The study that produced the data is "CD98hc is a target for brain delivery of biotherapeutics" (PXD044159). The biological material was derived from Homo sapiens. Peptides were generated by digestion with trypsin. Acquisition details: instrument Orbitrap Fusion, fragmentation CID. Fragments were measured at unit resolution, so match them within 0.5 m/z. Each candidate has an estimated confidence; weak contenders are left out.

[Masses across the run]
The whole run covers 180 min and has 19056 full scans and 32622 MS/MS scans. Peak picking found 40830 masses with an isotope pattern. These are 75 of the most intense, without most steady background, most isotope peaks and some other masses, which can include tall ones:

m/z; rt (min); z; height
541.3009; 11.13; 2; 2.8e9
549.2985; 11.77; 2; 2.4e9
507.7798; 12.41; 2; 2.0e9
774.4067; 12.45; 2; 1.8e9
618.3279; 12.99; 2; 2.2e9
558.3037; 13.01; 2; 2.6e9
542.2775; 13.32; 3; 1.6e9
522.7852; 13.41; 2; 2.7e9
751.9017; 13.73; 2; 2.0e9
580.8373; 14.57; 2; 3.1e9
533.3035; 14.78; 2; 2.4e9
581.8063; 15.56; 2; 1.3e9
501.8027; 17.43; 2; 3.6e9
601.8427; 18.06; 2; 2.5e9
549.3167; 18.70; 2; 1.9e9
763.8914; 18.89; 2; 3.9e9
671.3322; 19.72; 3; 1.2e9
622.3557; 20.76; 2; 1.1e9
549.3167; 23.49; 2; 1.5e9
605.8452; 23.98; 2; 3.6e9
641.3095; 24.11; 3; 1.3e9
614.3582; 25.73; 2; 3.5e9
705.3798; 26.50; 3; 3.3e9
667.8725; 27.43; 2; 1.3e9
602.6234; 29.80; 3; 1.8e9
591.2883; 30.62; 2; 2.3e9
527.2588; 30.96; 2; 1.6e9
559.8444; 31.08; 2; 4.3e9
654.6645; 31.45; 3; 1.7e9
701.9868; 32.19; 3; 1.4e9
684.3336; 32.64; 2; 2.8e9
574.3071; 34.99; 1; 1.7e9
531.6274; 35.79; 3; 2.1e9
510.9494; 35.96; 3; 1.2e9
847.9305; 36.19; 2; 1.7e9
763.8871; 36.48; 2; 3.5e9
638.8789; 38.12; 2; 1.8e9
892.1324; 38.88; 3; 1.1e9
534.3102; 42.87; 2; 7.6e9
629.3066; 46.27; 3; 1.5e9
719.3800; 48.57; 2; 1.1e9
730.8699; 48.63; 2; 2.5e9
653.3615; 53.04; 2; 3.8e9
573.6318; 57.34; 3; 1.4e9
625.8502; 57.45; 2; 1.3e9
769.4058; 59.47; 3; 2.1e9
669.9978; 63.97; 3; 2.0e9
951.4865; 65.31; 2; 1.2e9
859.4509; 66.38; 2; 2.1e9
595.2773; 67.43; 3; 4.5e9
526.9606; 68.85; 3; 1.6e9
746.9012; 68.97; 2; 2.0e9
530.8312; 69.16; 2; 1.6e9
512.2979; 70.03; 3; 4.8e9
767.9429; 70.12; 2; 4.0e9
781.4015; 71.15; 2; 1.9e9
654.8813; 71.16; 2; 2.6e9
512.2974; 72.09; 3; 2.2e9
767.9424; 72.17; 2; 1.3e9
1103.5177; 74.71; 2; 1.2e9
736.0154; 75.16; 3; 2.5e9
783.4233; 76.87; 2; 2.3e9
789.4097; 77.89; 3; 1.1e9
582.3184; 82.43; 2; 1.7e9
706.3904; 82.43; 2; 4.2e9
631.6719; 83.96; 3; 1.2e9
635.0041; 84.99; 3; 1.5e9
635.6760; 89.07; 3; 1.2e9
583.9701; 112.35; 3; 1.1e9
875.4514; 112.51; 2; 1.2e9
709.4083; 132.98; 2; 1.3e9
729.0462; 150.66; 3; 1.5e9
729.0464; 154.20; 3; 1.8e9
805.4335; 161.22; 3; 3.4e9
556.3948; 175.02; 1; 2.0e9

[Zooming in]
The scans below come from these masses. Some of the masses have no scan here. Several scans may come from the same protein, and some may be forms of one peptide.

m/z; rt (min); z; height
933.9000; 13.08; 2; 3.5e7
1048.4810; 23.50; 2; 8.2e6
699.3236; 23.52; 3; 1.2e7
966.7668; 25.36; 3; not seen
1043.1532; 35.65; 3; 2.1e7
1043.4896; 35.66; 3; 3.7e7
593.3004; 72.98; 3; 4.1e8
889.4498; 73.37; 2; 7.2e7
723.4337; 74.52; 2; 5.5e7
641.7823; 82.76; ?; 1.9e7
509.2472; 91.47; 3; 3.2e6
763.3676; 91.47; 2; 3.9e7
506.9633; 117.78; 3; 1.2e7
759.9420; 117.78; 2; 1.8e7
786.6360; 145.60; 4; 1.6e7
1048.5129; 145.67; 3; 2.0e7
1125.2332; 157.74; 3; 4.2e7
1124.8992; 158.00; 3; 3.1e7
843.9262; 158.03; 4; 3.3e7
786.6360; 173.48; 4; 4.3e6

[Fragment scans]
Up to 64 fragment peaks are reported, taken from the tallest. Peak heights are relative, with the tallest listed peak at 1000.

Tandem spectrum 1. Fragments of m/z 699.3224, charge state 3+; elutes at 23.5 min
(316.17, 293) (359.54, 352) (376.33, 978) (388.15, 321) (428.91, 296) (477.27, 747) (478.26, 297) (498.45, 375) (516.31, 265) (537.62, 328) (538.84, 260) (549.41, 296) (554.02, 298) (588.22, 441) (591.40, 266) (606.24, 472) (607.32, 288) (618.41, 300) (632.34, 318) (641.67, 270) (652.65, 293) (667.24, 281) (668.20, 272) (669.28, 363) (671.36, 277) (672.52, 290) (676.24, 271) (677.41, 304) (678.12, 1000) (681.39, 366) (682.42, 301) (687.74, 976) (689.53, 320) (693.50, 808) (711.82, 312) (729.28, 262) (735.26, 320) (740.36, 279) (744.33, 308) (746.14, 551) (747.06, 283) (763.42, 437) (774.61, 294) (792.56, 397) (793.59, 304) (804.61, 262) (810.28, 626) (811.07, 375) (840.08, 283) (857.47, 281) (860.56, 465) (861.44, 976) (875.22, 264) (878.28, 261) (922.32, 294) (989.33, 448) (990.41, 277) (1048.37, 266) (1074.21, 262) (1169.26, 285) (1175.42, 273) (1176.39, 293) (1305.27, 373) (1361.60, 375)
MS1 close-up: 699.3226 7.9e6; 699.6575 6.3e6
ID: [+229.1629]-EEEEGGEGEEGEETK[+229.1629]
ID confidence: 0.99
Alternatives: none
Source protein: Neurofilament light polypeptide (NEFL, P07196)
Peak identities: y1 (376.33) | y2 (477.27) | y2 iso1 (478.26) | b9^2+ (588.22) | y3 (606.24) | b10^2+ (652.65) | b11-H2O^2+ (672.52) | y11^2+ (676.24) | b11^2+ (681.39) | parent-H2O^3+ (693.50) | y4 (735.26) | y12^2+ (740.36) | b12^2+ or b4 (746.14) | y5 (792.56) | b13^2+ (810.28) | b7 (989.33) | b7 iso1 (990.41) | b9 (1175.42) | b11 (1361.60)

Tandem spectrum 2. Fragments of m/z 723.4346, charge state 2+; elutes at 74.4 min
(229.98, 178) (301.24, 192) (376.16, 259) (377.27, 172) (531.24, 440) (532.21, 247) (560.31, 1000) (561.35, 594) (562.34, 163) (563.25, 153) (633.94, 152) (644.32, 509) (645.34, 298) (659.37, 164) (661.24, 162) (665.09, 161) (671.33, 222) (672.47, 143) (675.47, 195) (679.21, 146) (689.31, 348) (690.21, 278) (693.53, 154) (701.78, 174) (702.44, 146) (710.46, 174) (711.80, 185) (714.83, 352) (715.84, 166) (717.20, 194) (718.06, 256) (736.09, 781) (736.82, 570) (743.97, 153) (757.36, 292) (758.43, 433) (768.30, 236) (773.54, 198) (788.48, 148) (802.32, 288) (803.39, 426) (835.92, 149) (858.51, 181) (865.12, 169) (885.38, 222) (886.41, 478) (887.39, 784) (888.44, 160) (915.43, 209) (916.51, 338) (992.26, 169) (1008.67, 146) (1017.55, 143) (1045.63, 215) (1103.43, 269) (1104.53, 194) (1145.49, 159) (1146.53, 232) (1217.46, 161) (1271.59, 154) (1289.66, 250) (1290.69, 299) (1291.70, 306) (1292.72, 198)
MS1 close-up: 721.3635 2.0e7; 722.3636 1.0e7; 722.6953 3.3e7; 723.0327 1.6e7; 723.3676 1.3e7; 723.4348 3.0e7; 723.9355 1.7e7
ID: [+229.1629]-ATEIIEPSK[+229.1629]
ID confidence: 0.99
Alternatives: none
Source protein: Broad substrate specificity ATP-binding cassette transporter ABCG2 (ABCG2, Q9UNQ0)
Peak identities: b1 (301.24) | y1 (376.16) | b3 (531.24) | y3 (560.31) | b4 (644.32) | y4-H2O (671.33) | y4 (689.31) | parent-H2O^2+ (714.83) | b5 (757.36) | y5 (802.32) | b6 (886.41) | y6 (915.43) | y8 (1145.49)

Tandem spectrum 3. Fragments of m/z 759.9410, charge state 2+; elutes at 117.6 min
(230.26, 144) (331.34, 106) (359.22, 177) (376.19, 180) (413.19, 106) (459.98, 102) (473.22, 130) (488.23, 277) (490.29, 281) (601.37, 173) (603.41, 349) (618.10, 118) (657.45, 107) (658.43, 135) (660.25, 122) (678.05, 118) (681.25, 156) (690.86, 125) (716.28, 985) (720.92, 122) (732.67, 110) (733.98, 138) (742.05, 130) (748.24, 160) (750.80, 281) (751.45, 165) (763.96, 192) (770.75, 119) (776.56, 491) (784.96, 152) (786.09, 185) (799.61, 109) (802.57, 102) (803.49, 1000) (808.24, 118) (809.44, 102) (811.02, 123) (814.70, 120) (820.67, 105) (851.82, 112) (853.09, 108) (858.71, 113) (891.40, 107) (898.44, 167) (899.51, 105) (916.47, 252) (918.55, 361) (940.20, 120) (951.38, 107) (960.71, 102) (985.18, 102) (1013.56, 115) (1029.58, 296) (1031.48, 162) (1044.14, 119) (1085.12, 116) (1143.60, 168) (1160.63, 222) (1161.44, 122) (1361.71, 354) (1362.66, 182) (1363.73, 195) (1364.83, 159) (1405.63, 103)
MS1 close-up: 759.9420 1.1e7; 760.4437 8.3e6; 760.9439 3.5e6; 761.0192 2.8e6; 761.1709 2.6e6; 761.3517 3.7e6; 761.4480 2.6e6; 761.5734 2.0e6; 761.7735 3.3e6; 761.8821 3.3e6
ID: [+229.1629]-EEIDSILNK[+229.1629]
ID confidence: 0.99
Alternatives: none
Source protein: Spermine synthase (SMS, P52788)
Peak identities: b1 (359.22) | y1 (376.19) | y6^2+ (459.98) | b2 (488.23) | y2 (490.29) | b3 (601.37) | y3 (603.41) | b4 or y4 (716.28) | parent-H2O^2+ (750.80) | y5 (803.49) | b6-H2O (898.44) | b6-H2O iso1 (899.51) | b6 (916.47) | y6 (918.55) | y7-H2O (1013.56) | b7 (1029.58) | y7 (1031.48) | b8 (1143.60) | y8 (1160.63) | y8 iso1 (1161.44)

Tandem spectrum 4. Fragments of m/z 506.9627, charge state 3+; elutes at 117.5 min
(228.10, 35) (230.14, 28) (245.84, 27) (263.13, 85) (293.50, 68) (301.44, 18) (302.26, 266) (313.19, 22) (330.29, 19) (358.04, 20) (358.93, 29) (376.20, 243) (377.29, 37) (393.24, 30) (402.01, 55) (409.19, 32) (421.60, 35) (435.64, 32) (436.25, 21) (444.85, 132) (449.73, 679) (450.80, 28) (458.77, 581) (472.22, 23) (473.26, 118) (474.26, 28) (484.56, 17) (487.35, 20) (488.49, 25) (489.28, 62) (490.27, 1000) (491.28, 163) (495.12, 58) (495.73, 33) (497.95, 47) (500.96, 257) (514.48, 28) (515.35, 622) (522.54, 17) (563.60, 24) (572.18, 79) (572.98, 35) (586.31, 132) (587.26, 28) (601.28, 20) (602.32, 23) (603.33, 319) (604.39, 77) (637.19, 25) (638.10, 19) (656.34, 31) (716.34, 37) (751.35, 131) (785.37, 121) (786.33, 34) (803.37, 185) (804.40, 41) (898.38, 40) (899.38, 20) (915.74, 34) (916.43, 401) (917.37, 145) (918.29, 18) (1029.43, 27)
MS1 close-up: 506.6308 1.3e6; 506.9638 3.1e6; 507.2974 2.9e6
The same neutral mass as scan 3, at another charge and at about the same time. The peaks in common include scan 3's b3, b6, b7, y1, y2 and y3.
ID: [+229.1629]-EEIDSILNK[+229.1629]
ID confidence: 0.95
Alternatives: none
Source protein: Spermine synthase (SMS, P52788)
Peak identities: y3^2+ (302.26) | y1 (376.20) | y1 iso1 (377.29) | b6-H2O^2+ (449.73) | b6^2+ (458.77) | y2-H2O (472.22) | y2-NH3 (473.26) | y2-NH3 iso1 (474.26) | y2 (490.27) | y2 iso1 (491.28) | parent-H2O^3+ (500.96) | b7^2+ (515.35) | y3-NH3 (586.31) | y3-NH3 iso1 (587.26) | b3 (601.28) | y3 (603.33) | y3 iso1 (604.39) | b5-H2O (785.37) | b5-H2O iso1 (786.33) | b5 or y5 (803.37) | b6-H2O (898.38) | b6-H2O iso1 (899.38) | b6 (916.43) | b6 iso1 (917.37) | b7 (1029.43)

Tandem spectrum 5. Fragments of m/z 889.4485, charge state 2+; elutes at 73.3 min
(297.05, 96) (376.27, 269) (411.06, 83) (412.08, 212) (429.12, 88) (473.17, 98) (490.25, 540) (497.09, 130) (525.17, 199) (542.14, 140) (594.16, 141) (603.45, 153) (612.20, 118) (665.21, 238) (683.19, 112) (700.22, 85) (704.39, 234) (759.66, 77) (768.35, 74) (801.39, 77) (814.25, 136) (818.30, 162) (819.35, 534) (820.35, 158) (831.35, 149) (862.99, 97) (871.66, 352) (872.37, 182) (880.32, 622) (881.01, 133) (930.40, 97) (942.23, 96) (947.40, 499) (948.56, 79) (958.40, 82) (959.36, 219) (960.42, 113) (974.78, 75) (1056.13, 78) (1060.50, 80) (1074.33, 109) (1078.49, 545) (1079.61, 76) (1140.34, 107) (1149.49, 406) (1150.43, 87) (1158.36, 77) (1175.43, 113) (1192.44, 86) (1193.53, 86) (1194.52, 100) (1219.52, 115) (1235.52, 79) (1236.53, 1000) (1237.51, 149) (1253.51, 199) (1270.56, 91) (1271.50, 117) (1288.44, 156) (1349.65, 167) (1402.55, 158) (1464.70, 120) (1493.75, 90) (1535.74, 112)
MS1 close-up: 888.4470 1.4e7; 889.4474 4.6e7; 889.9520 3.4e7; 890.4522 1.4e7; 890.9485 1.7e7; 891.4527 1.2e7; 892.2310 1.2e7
ID: QNADISAMQDTINK[+229.1629]
ID confidence: 0.99
Alternatives: none
Source protein: Neurofilament light polypeptide (NEFL, P07196)
Peak identities: b3-NH3 (297.05) | y1 (376.27) | b4-H2O (411.06) | b4-NH3 (412.08) | b4 (429.12) | y2-NH3 (473.17) | y2 (490.25) | b5-NH3 (525.17) | b5 (542.14) | y3 (603.45) | b6-NH3 (612.20) | b7-NH3 (683.19) | b7 (700.22) | y4 (704.39) | y12^2+ (768.35) | y5-H2O (801.39) | b8-NH3 (814.25) | y5 (819.35) | y5 iso1 (820.35) | b8 (831.35) | parent-H2O^2+ (880.32) | y6-NH3 (930.40) | b9-NH3 (942.23) | y6 (947.40) | y6 iso1 (948.56) | b9 (959.36) | b9 iso1 (960.42) | y7-H2O (1060.50) | b10 (1074.33) | y7 (1078.49) | y7 iso1 (1079.61) | y8 (1149.49) | y8 iso1 (1150.43) | b11-NH3 (1158.36) | b11 (1175.43) | y9-NH3 (1219.52) | y9 (1236.53) | y9 iso1 (1237.51) | b12-H2O (1270.56) | b12-NH3 (1271.50) | b12 (1288.44) | y10 (1349.65) | b13 (1402.55) | y11 (1464.70) | y12 (1535.74)

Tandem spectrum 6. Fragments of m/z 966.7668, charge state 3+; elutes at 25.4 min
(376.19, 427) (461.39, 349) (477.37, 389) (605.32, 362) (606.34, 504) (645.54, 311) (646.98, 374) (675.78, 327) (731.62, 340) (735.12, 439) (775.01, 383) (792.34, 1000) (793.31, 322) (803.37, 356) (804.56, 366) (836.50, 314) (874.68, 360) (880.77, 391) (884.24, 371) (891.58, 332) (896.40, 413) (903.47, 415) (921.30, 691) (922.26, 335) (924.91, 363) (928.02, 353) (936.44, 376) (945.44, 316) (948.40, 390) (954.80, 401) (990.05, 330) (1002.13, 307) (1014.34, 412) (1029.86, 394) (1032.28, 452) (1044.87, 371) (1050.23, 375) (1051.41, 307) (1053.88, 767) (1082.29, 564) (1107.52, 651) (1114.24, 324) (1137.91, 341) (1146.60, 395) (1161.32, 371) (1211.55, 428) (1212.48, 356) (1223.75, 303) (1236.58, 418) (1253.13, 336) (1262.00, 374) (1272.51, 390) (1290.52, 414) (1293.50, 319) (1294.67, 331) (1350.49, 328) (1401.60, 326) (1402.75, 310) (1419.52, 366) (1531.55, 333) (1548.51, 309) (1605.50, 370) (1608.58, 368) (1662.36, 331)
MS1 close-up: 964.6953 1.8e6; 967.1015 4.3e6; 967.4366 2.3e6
Against scan 1, this peptide measures about 802.33 Da heavier. The peaks in common include that scan's y1, y2, y3, y4, y5 and y11^2+. Shifted by that mass, divided by the ion's charge: scan 1's b10^2+ to 1053.88 (b17^2+ here), b11^2+ to 1082.29 (b18^2+ here), b13^2+ to 1211.55 (b20^2+ here).
ID: EESEEAK[+229.1629]EEEEGGEGEEGEETK[+229.1629]
ID confidence: 0.99
Alternatives: none
Source protein: Neurofilament light polypeptide (NEFL, P07196)
Peak identities: y1 (376.19) | y2 (477.37) | y3 (606.34) | y11^2+ (675.78) | y4 (735.12) | b11^2+ (775.01) | y5 (792.34) | y5 iso1 (793.31) | b12^2+ (803.37) | y20^3+ (880.77) | b14^2+ (896.40) | y6 (921.30) | y6 iso1 (922.26) | b15^2+ (924.91) | y7 (1050.23) | y7 iso1 (1051.41) | b17^2+ (1053.88) | b18^2+ (1082.29) | y8 (1107.52) | b8 (1161.32) | b20^2+ (1211.55) | y9 (1236.58) | b21^2+ (1262.00) | b9 (1290.52) | y10 (1293.50) | y11 (1350.49) | b10 (1419.52) | b11 (1548.51) | b12 (1605.50) | y13 (1608.58)

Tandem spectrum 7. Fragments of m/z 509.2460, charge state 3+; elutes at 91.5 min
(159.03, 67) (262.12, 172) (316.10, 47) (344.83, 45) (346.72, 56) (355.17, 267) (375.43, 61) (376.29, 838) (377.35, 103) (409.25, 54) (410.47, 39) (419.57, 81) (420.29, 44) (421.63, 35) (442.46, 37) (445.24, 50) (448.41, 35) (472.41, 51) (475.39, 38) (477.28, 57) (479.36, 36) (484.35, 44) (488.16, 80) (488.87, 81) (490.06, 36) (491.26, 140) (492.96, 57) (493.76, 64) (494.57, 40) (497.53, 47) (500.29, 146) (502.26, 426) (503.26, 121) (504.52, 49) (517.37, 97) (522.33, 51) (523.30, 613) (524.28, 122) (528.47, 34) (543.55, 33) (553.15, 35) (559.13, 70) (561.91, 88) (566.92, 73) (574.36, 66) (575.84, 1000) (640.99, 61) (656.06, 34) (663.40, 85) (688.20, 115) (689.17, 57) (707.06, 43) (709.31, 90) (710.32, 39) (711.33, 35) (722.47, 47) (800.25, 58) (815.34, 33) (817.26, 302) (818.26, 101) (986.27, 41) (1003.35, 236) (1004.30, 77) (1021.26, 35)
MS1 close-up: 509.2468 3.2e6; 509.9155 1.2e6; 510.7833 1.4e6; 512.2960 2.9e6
ID: NMQNAEEWFK[+229.1629]
ID confidence: 0.99
Alternatives: none
Source protein: Neurofilament light polypeptide (NEFL, P07196)
Peak identities: imm W (159.03) | y2^2+ (262.12) | y3^2+ (355.17) | y1 (376.29) | y1 iso1 (377.35) | b7^2+ (409.25) | y4^2+ (419.57) | y5^2+ (484.35) | b4 (488.16) | b8^2+ (502.26) | y2 (523.30) | y2 iso1 (524.28) | b5 (559.13) | b9^2+ (575.84) | y8^2+ (640.99) | b6 (688.20) | b6 iso1 (689.17) | y3 (709.31) | y3 iso1 (710.32) | b7-NH3 (800.25) | b7 (817.26) | b7 iso1 (818.26) | b8 (1003.35) | b8 iso1 (1004.30)

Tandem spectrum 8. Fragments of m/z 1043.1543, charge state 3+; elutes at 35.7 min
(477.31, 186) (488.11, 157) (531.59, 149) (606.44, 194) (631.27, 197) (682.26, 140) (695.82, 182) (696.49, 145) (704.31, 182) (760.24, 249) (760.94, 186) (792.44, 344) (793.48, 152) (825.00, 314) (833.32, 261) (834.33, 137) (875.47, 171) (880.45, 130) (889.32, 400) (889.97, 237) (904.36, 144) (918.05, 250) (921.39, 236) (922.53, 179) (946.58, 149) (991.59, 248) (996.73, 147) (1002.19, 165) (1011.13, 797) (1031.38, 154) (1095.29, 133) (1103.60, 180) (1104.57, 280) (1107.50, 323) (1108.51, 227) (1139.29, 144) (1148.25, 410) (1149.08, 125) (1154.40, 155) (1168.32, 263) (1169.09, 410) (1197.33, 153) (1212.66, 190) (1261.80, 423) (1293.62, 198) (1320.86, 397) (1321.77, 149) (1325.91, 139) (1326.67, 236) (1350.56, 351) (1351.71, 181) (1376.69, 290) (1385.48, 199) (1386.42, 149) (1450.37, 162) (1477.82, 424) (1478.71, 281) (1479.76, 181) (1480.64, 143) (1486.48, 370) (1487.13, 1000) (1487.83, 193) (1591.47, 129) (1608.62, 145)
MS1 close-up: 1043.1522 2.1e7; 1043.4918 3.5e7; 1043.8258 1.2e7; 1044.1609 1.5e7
Against scan 6, the neutral mass is about 229.16 Da heavier. Recurring here: scan 6's y2, y3, y5, y6, y8, y10, y11 and y13. Moved by the same mass, divided by the ion's charge: that scan's b11^2+ to 889.32, b12^2+ to 918.05, b14^2+ to 1011.13, b18^2+ to 1197.33, b20^2+ to 1325.91.
ID: [+229.1629]-EESEEAK[+229.1629]EEEEGGEGEEGEETK[+229.1629]
ID confidence: 0.99
Alternatives: none
Source protein: Neurofilament light polypeptide (NEFL, P07196)
Peak identities: y2 (477.31) | b2 (488.11) | y3 (606.44) | b7^2+ (631.27) | b8^2+ (695.82) | b4 (704.31) | y5 (792.44) | y5 iso1 (793.48) | b10^2+ (825.00) | b5 (833.32) | b5 iso1 (834.33) | b11^2+ (889.32) | b6 (904.36) | b12^2+ (918.05) | y6 (921.39) | b13^2+ (946.58) | b14^2+ (1011.13) | y8 (1107.50) | y8 iso1 (1108.51) | y17^2+ (1148.25) | b18^2+ (1197.33) | y18^2+ (1212.66) | b19^2+ (1261.80) | y10 (1293.62) | y20^2+ (1320.86) | b20^2+ (1325.91) | y11 (1350.56) | y11 iso1 (1351.71) | b21^2+ (1376.69) | y13 (1608.62)

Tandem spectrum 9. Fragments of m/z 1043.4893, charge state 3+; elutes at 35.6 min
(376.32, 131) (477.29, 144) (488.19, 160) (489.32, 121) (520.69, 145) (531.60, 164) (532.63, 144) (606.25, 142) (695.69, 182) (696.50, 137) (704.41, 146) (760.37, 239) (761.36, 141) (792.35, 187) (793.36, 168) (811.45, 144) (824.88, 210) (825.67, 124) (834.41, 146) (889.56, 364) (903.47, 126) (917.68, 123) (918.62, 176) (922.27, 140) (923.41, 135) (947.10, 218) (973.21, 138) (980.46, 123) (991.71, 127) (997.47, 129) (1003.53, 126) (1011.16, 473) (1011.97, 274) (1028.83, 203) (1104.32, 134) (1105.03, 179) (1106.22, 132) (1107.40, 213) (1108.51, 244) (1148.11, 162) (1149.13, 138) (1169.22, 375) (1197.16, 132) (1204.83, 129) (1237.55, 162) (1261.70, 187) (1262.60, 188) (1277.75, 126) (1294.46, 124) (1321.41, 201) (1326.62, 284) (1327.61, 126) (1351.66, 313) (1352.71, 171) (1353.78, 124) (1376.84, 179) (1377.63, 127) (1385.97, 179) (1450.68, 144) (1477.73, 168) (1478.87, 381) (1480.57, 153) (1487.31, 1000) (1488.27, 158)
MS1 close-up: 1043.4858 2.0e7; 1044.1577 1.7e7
ID: [+229.1629]-EESEEAK[+229.1629]EEEEGGEGEEGEETK[+229.1629] with an M+1 precursor
ID confidence: 0.99
Alternatives: none
Source protein: Neurofilament light polypeptide (NEFL, P07196)
Peak identities: y1 (376.32) | y2 (477.29) | b2 (488.19) | y3 (606.25) | b4 (704.41) | b9^2+ (760.37) | y5 (792.35) | b10^2+ (824.88) | b11^2+ (889.56) | y6-H2O (903.47) | b14^2+ (1011.16) | y8 (1107.40) | y17^2+ (1148.11) | b18^2+ (1197.16) | b7 or b19^2+ (1261.70) | b21^2+ or y21-NH3^2+ (1376.84)

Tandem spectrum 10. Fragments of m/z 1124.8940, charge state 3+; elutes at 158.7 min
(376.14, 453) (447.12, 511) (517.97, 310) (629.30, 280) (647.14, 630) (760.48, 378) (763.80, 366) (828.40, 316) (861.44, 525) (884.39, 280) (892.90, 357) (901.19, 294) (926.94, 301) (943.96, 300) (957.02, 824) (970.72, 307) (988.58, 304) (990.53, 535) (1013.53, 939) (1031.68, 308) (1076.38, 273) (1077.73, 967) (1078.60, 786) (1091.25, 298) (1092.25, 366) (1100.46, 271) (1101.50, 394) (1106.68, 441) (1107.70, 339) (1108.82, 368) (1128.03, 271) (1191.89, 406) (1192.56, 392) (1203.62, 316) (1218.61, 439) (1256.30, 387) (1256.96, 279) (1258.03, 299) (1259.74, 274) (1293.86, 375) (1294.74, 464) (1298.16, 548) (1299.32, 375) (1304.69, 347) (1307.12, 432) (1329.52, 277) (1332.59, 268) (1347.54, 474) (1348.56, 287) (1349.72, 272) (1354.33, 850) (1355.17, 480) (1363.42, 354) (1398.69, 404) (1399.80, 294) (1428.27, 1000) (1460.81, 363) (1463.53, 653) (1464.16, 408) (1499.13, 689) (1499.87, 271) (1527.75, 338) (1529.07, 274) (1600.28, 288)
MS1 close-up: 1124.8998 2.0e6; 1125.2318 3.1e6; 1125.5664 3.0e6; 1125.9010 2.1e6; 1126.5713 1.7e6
ID: [+229.1629]-SFPSYYTSHVQEEQIEVEETIEAAK[+229.1629]
ID confidence: 0.90
Alternatives: none
Source protein: Neurofilament light polypeptide (NEFL, P07196)
Peak identities: y1 (376.14) | y2 (447.12) | y4-H2O (629.30) | y4 (647.14) | y5 (760.48) | b11^2+ (763.80) | b12^2+ (828.40) | y6 (861.44) | b13-NH3^2+ or b13-H2O^2+ (884.39) | b13^2+ (892.90) | b14^2+ (957.02) | y23^3+ (970.72) | y7 (990.53) | b15^2+ (1013.53) | b16^2+ (1077.73) | b17^2+ (1128.03) | b18^2+ (1191.89) | y9 (1218.61) | b19^2+ (1256.30) | b20^2+ (1307.12) | y10-H2O (1329.52) | y10 (1347.54) | y10 iso1 (1348.56) | y21^2+ or b21^2+ (1363.42) | b10 (1398.69) | b10 iso1 (1399.80) | b22^2+ (1428.27) | y11 (1460.81) | b23^2+ (1463.53) | b24^2+ (1499.13) | y24^2+ (1529.07)

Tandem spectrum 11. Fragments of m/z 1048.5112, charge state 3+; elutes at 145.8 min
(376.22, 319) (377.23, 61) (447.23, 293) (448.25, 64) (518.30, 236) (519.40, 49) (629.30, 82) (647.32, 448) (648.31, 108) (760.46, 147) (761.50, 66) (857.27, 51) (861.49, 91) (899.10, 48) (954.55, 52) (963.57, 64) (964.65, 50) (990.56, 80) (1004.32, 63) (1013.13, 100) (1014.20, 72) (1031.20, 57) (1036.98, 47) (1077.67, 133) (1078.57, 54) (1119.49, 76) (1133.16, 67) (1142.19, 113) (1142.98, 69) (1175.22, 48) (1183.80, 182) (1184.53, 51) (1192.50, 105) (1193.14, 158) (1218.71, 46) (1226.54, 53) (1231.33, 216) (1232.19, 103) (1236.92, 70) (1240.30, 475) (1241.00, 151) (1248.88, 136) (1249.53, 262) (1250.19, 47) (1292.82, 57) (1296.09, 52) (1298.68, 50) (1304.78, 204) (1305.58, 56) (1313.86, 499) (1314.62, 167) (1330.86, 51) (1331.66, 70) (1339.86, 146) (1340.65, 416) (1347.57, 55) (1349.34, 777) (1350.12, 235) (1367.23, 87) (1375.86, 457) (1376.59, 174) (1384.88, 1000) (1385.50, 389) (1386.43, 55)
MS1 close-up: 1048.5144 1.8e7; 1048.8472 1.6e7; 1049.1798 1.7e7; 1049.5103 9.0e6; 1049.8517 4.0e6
Relative to scan 10, this peptide measures about 229.15 Da lighter. The peaks in common include scan 10's y1, y2, y4, y5, y6, y7, y9 and y10. Moved by the same mass, divided by the ion's charge: that scan's b15^2+ to 899.10, b16^2+ to 963.57, b17^2+ to 1013.13, b18^2+ to 1077.67, b19^2+ to 1142.19.
ID: SFPSYYTSHVQEEQIEVEETIEAAK[+229.1629]
ID confidence: 0.90
Alternatives: none
Source protein: Neurofilament light polypeptide (NEFL, P07196)
Peak identities: y1 (376.22) | y1 iso1 (377.23) | y2 (447.23) | y2 iso1 (448.25) | y3 (518.30) | y3 iso1 (519.40) | y4-H2O (629.30) | y4 (647.32) | y4 iso1 (648.31) | y5 (760.46) | y5 iso1 (761.50) | y6 (861.49) | b15^2+ (899.10) | b16-H2O^2+ (954.55) | b16^2+ (963.57) | y7 (990.56) | b17^2+ (1013.13) | b18^2+ (1077.67) | y8 (1119.49) | b19^2+ (1142.19) | b20^2+ (1192.50) | y9 (1218.71) | b21-H2O^2+ (1240.30) | b21^2+ (1249.53) | b22-H2O^2+ (1304.78) | b22^2+ (1313.86) | y10 (1347.57) | b23^2+ (1349.34) | b24-H2O^2+ (1375.86) | b24^2+ (1384.88)

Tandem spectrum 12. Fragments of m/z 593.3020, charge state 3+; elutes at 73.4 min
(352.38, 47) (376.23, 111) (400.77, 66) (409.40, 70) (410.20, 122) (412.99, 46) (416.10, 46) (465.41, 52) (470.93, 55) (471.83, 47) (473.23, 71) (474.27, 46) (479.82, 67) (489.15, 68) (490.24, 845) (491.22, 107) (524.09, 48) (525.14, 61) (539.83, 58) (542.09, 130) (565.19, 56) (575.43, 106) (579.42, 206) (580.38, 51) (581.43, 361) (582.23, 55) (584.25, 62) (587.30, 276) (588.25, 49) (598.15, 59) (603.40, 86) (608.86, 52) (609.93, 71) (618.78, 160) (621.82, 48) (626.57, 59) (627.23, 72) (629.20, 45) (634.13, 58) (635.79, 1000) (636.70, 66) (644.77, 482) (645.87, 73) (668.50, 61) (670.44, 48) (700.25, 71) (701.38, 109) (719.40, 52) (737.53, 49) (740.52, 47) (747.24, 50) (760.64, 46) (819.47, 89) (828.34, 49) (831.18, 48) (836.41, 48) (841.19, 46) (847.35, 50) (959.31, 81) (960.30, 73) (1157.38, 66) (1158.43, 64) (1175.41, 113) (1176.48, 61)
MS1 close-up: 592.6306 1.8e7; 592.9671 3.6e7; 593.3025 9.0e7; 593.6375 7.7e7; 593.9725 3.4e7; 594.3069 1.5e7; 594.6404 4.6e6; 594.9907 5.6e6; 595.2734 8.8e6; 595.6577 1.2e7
Same neutral mass as scan 5, at another charge and at about the same time. Recurring here: scan 5's b5, b7, b9, b11, y1, y2, y3 and y5.
ID: QNADISAMQDTINK[+229.1629]
ID confidence: 0.99
Alternatives: none
Source protein: Neurofilament light polypeptide (NEFL, P07196)
Peak identities: y1 (376.23) | y5^2+ (410.20) | b8^2+ (416.10) | y2-NH3 (473.23) | y2 (490.24) | y2 iso1 (491.22) | b5-NH3 (525.14) | y7^2+ (539.83) | b5 (542.09) | y8^2+ (575.43) | b11-H2O^2+ (579.42) | parent-H2O^3+ (587.30) | y3 (603.40) | y9^2+ (618.78) | b6 (629.20) | b12-H2O^2+ (635.79) | b12^2+ (644.77) | b7 (700.25) | y5 (819.47) | b9 (959.31) | b11-H2O (1157.38) | b11 (1175.41) | b11 iso1 (1176.48)

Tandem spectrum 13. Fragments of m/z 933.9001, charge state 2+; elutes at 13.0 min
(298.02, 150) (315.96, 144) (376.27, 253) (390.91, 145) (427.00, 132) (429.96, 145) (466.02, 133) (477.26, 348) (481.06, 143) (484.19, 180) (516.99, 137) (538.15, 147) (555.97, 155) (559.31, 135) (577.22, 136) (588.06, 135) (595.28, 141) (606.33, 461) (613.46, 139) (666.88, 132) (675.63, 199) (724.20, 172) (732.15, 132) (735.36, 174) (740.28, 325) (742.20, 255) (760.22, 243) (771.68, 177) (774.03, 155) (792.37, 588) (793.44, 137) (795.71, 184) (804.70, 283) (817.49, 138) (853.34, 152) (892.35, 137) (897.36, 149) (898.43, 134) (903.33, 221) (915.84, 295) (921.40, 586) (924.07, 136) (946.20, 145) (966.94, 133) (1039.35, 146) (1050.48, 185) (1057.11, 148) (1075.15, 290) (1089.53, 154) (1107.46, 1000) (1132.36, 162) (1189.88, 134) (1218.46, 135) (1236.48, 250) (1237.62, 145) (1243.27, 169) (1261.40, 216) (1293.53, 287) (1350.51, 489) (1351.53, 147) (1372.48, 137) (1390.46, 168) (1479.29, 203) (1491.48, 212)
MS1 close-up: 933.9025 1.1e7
Relative to scan 1, this peptide measures about 229.16 Da lighter. Shared peaks include that scan's y1, y2, y3, y4, y5 and y12^2+. Moved by the same mass: that scan's b7 to 760.22, b9 to 946.20, b11 to 1132.36.
ID: EEEEGGEGEEGEETK[+229.1629]
ID confidence: 0.99
Alternatives: none
Source protein: Neurofilament light polypeptide (NEFL, P07196)
Peak identities: y1 (376.27) | y2 (477.26) | b4 or y7-H2O^2+ (516.99) | y3 (606.33) | y4 (735.36) | y12^2+ (740.28) | b7-H2O (742.20) | b7 (760.22) | y5 (792.37) | y5 iso1 (793.44) | y6 (921.40) | b9 (946.20) | y7 (1050.48) | y8 (1107.46) | b11 (1132.36) | y9-H2O (1218.46) | y9 (1236.48) | y9 iso1 (1237.62) | b12-H2O (1243.27) | b12 (1261.40) | y10 (1293.53) | y11 (1350.51) | y11 iso1 (1351.53) | b13-H2O (1372.48) | b13 (1390.46) | b14 (1491.48)

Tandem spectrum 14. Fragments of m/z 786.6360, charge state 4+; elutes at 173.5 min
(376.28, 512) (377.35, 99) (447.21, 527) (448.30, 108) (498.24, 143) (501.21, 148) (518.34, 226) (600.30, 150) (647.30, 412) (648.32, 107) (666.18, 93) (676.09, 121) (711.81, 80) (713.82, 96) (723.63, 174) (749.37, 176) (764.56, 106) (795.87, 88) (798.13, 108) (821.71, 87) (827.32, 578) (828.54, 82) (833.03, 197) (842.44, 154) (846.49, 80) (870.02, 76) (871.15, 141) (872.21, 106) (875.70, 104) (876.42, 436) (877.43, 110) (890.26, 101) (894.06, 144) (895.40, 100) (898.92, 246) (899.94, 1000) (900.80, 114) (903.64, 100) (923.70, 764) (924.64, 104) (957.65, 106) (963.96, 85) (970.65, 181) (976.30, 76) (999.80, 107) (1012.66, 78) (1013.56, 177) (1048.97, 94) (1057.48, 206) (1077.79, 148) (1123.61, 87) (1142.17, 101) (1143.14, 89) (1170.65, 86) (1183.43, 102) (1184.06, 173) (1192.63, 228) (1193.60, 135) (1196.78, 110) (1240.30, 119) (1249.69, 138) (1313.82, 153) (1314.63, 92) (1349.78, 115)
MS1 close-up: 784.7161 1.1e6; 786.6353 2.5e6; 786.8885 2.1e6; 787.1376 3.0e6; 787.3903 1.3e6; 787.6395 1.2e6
Same neutral mass as scan 11, at another charge, but 28 min later. Shared peaks include that scan's b18^2+, b19^2+, b20^2+, b22^2+, y1, y2, y3 and y4.
ID: SFPSYYTSHVQEEQIEVEETIEAAK[+229.1629]
ID confidence: 0.99
Alternatives: none
Source protein: Neurofilament light polypeptide (NEFL, P07196)
Peak identities: y1 (376.28) | y1 iso1 (377.35) | y2 (447.21) | y2 iso1 (448.30) | y3 (518.34) | y4 (647.30) | y4 iso1 (648.32) | b12^2+ (713.82) | b14^2+ (842.44) | b7 (846.49) | b15^2+ (898.92) | y14^2+ (923.70) | y23^3+ (970.65) | b17^2+ (1012.66) | b18^2+ (1077.79) | b19^2+ (1142.17) | b20^2+ (1192.63) | b22^2+ (1313.82)

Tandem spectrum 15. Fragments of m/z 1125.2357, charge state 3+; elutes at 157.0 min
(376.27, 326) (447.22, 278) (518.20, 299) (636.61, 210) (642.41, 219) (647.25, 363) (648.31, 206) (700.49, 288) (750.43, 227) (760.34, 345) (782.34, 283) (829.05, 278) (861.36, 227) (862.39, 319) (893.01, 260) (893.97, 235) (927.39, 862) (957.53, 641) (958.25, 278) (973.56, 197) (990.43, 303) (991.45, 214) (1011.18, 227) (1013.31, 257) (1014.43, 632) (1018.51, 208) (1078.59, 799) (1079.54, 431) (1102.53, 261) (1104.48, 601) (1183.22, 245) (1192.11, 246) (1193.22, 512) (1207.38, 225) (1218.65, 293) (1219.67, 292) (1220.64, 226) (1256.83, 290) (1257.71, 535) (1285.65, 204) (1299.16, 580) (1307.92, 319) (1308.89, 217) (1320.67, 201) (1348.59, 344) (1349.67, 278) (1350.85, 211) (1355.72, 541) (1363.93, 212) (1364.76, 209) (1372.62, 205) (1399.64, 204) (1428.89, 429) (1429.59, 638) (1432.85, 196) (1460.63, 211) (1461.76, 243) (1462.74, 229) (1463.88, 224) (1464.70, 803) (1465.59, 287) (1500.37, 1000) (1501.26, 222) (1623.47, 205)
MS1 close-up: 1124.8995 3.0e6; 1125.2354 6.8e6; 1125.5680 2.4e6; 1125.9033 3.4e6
ID: [+229.1629]-SFPSYYTSHVQ[+0.9840]EEQIEVEETIEAAK[+229.1629]
ID confidence: 0.30
Alternatives: [+229.1629]-SFPSYYTSHVQEEQ[+0.9840]IEVEETIEAAK[+229.1629] 0.20; [+229.1629]-SFPSYYTSHVQEEQIEVEETIEAAK[+229.1629] with an M+1 precursor 0.15
Source protein: Neurofilament light polypeptide (NEFL, P07196), if the peptide is right
Peak identities under the best match: y1 (376.27) | y2 (447.22) | y3 (518.20) | y4 (647.25) | y5 (760.34) | b12^2+ (829.05) | y6 (861.36) | b14^2+ (957.53) | y7 (990.43) | y7 iso1 (991.45) | b15^2+ (1014.43) | b16^2+ (1078.59) | y8-NH3 (1102.53) | y9 (1218.65) | b19^2+ (1256.83) | b20^2+ (1307.92) | b21^2+ or y21^2+ (1363.93) | b22^2+ (1428.89) | y11 (1460.63)

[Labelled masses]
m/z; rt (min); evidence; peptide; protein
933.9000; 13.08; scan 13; EEEEGGEGEEGEETK[+229.1629]; NEFL
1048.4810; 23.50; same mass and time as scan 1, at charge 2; [+229.1629]-EEEEGGEGEEGEETK[+229.1629]; NEFL
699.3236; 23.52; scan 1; [+229.1629]-EEEEGGEGEEGEETK[+229.1629]; NEFL
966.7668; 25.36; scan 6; EESEEAK[+229.1629]EEEEGGEGEEGEETK[+229.1629]; NEFL
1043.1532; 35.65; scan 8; [+229.1629]-EESEEAK[+229.1629]EEEEGGEGEEGEETK[+229.1629]; NEFL
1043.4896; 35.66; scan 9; [+229.1629]-EESEEAK[+229.1629]EEEEGGEGEEGEETK[+229.1629] with an M+1 precursor; NEFL
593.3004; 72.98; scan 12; QNADISAMQDTINK[+229.1629]; NEFL
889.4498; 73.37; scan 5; QNADISAMQDTINK[+229.1629]; NEFL
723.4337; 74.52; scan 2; [+229.1629]-ATEIIEPSK[+229.1629]; ABCG2
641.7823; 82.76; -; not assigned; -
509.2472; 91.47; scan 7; NMQNAEEWFK[+229.1629]; NEFL
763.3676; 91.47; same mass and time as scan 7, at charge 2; NMQNAEEWFK[+229.1629]; NEFL
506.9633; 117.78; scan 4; [+229.1629]-EEIDSILNK[+229.1629]; SMS
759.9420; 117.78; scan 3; [+229.1629]-EEIDSILNK[+229.1629]; SMS
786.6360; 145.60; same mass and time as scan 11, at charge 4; SFPSYYTSHVQEEQIEVEETIEAAK[+229.1629]; NEFL
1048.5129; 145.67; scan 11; SFPSYYTSHVQEEQIEVEETIEAAK[+229.1629]; NEFL
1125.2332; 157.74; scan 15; [+229.1629]-SFPSYYTSHVQ[+0.9840]EEQIEVEETIEAAK[+229.1629] (only a guess); NEFL, if the peptide is right
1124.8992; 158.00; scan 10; [+229.1629]-SFPSYYTSHVQEEQIEVEETIEAAK[+229.1629]; NEFL
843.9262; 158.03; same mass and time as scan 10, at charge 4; [+229.1629]-SFPSYYTSHVQEEQIEVEETIEAAK[+229.1629]; NEFL
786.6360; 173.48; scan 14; SFPSYYTSHVQEEQIEVEETIEAAK[+229.1629]; NEFL

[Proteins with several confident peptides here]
- Scans 1, 5, 6, 7, 8, 9, 10, 11, 12, 13 and 14: 5 peptides of Neurofilament light polypeptide (NEFL, P07196). These scans cover residues 272-281, 340-353, 438-462 and 500-521 of its 543 residues. Scan 15 may belong here too.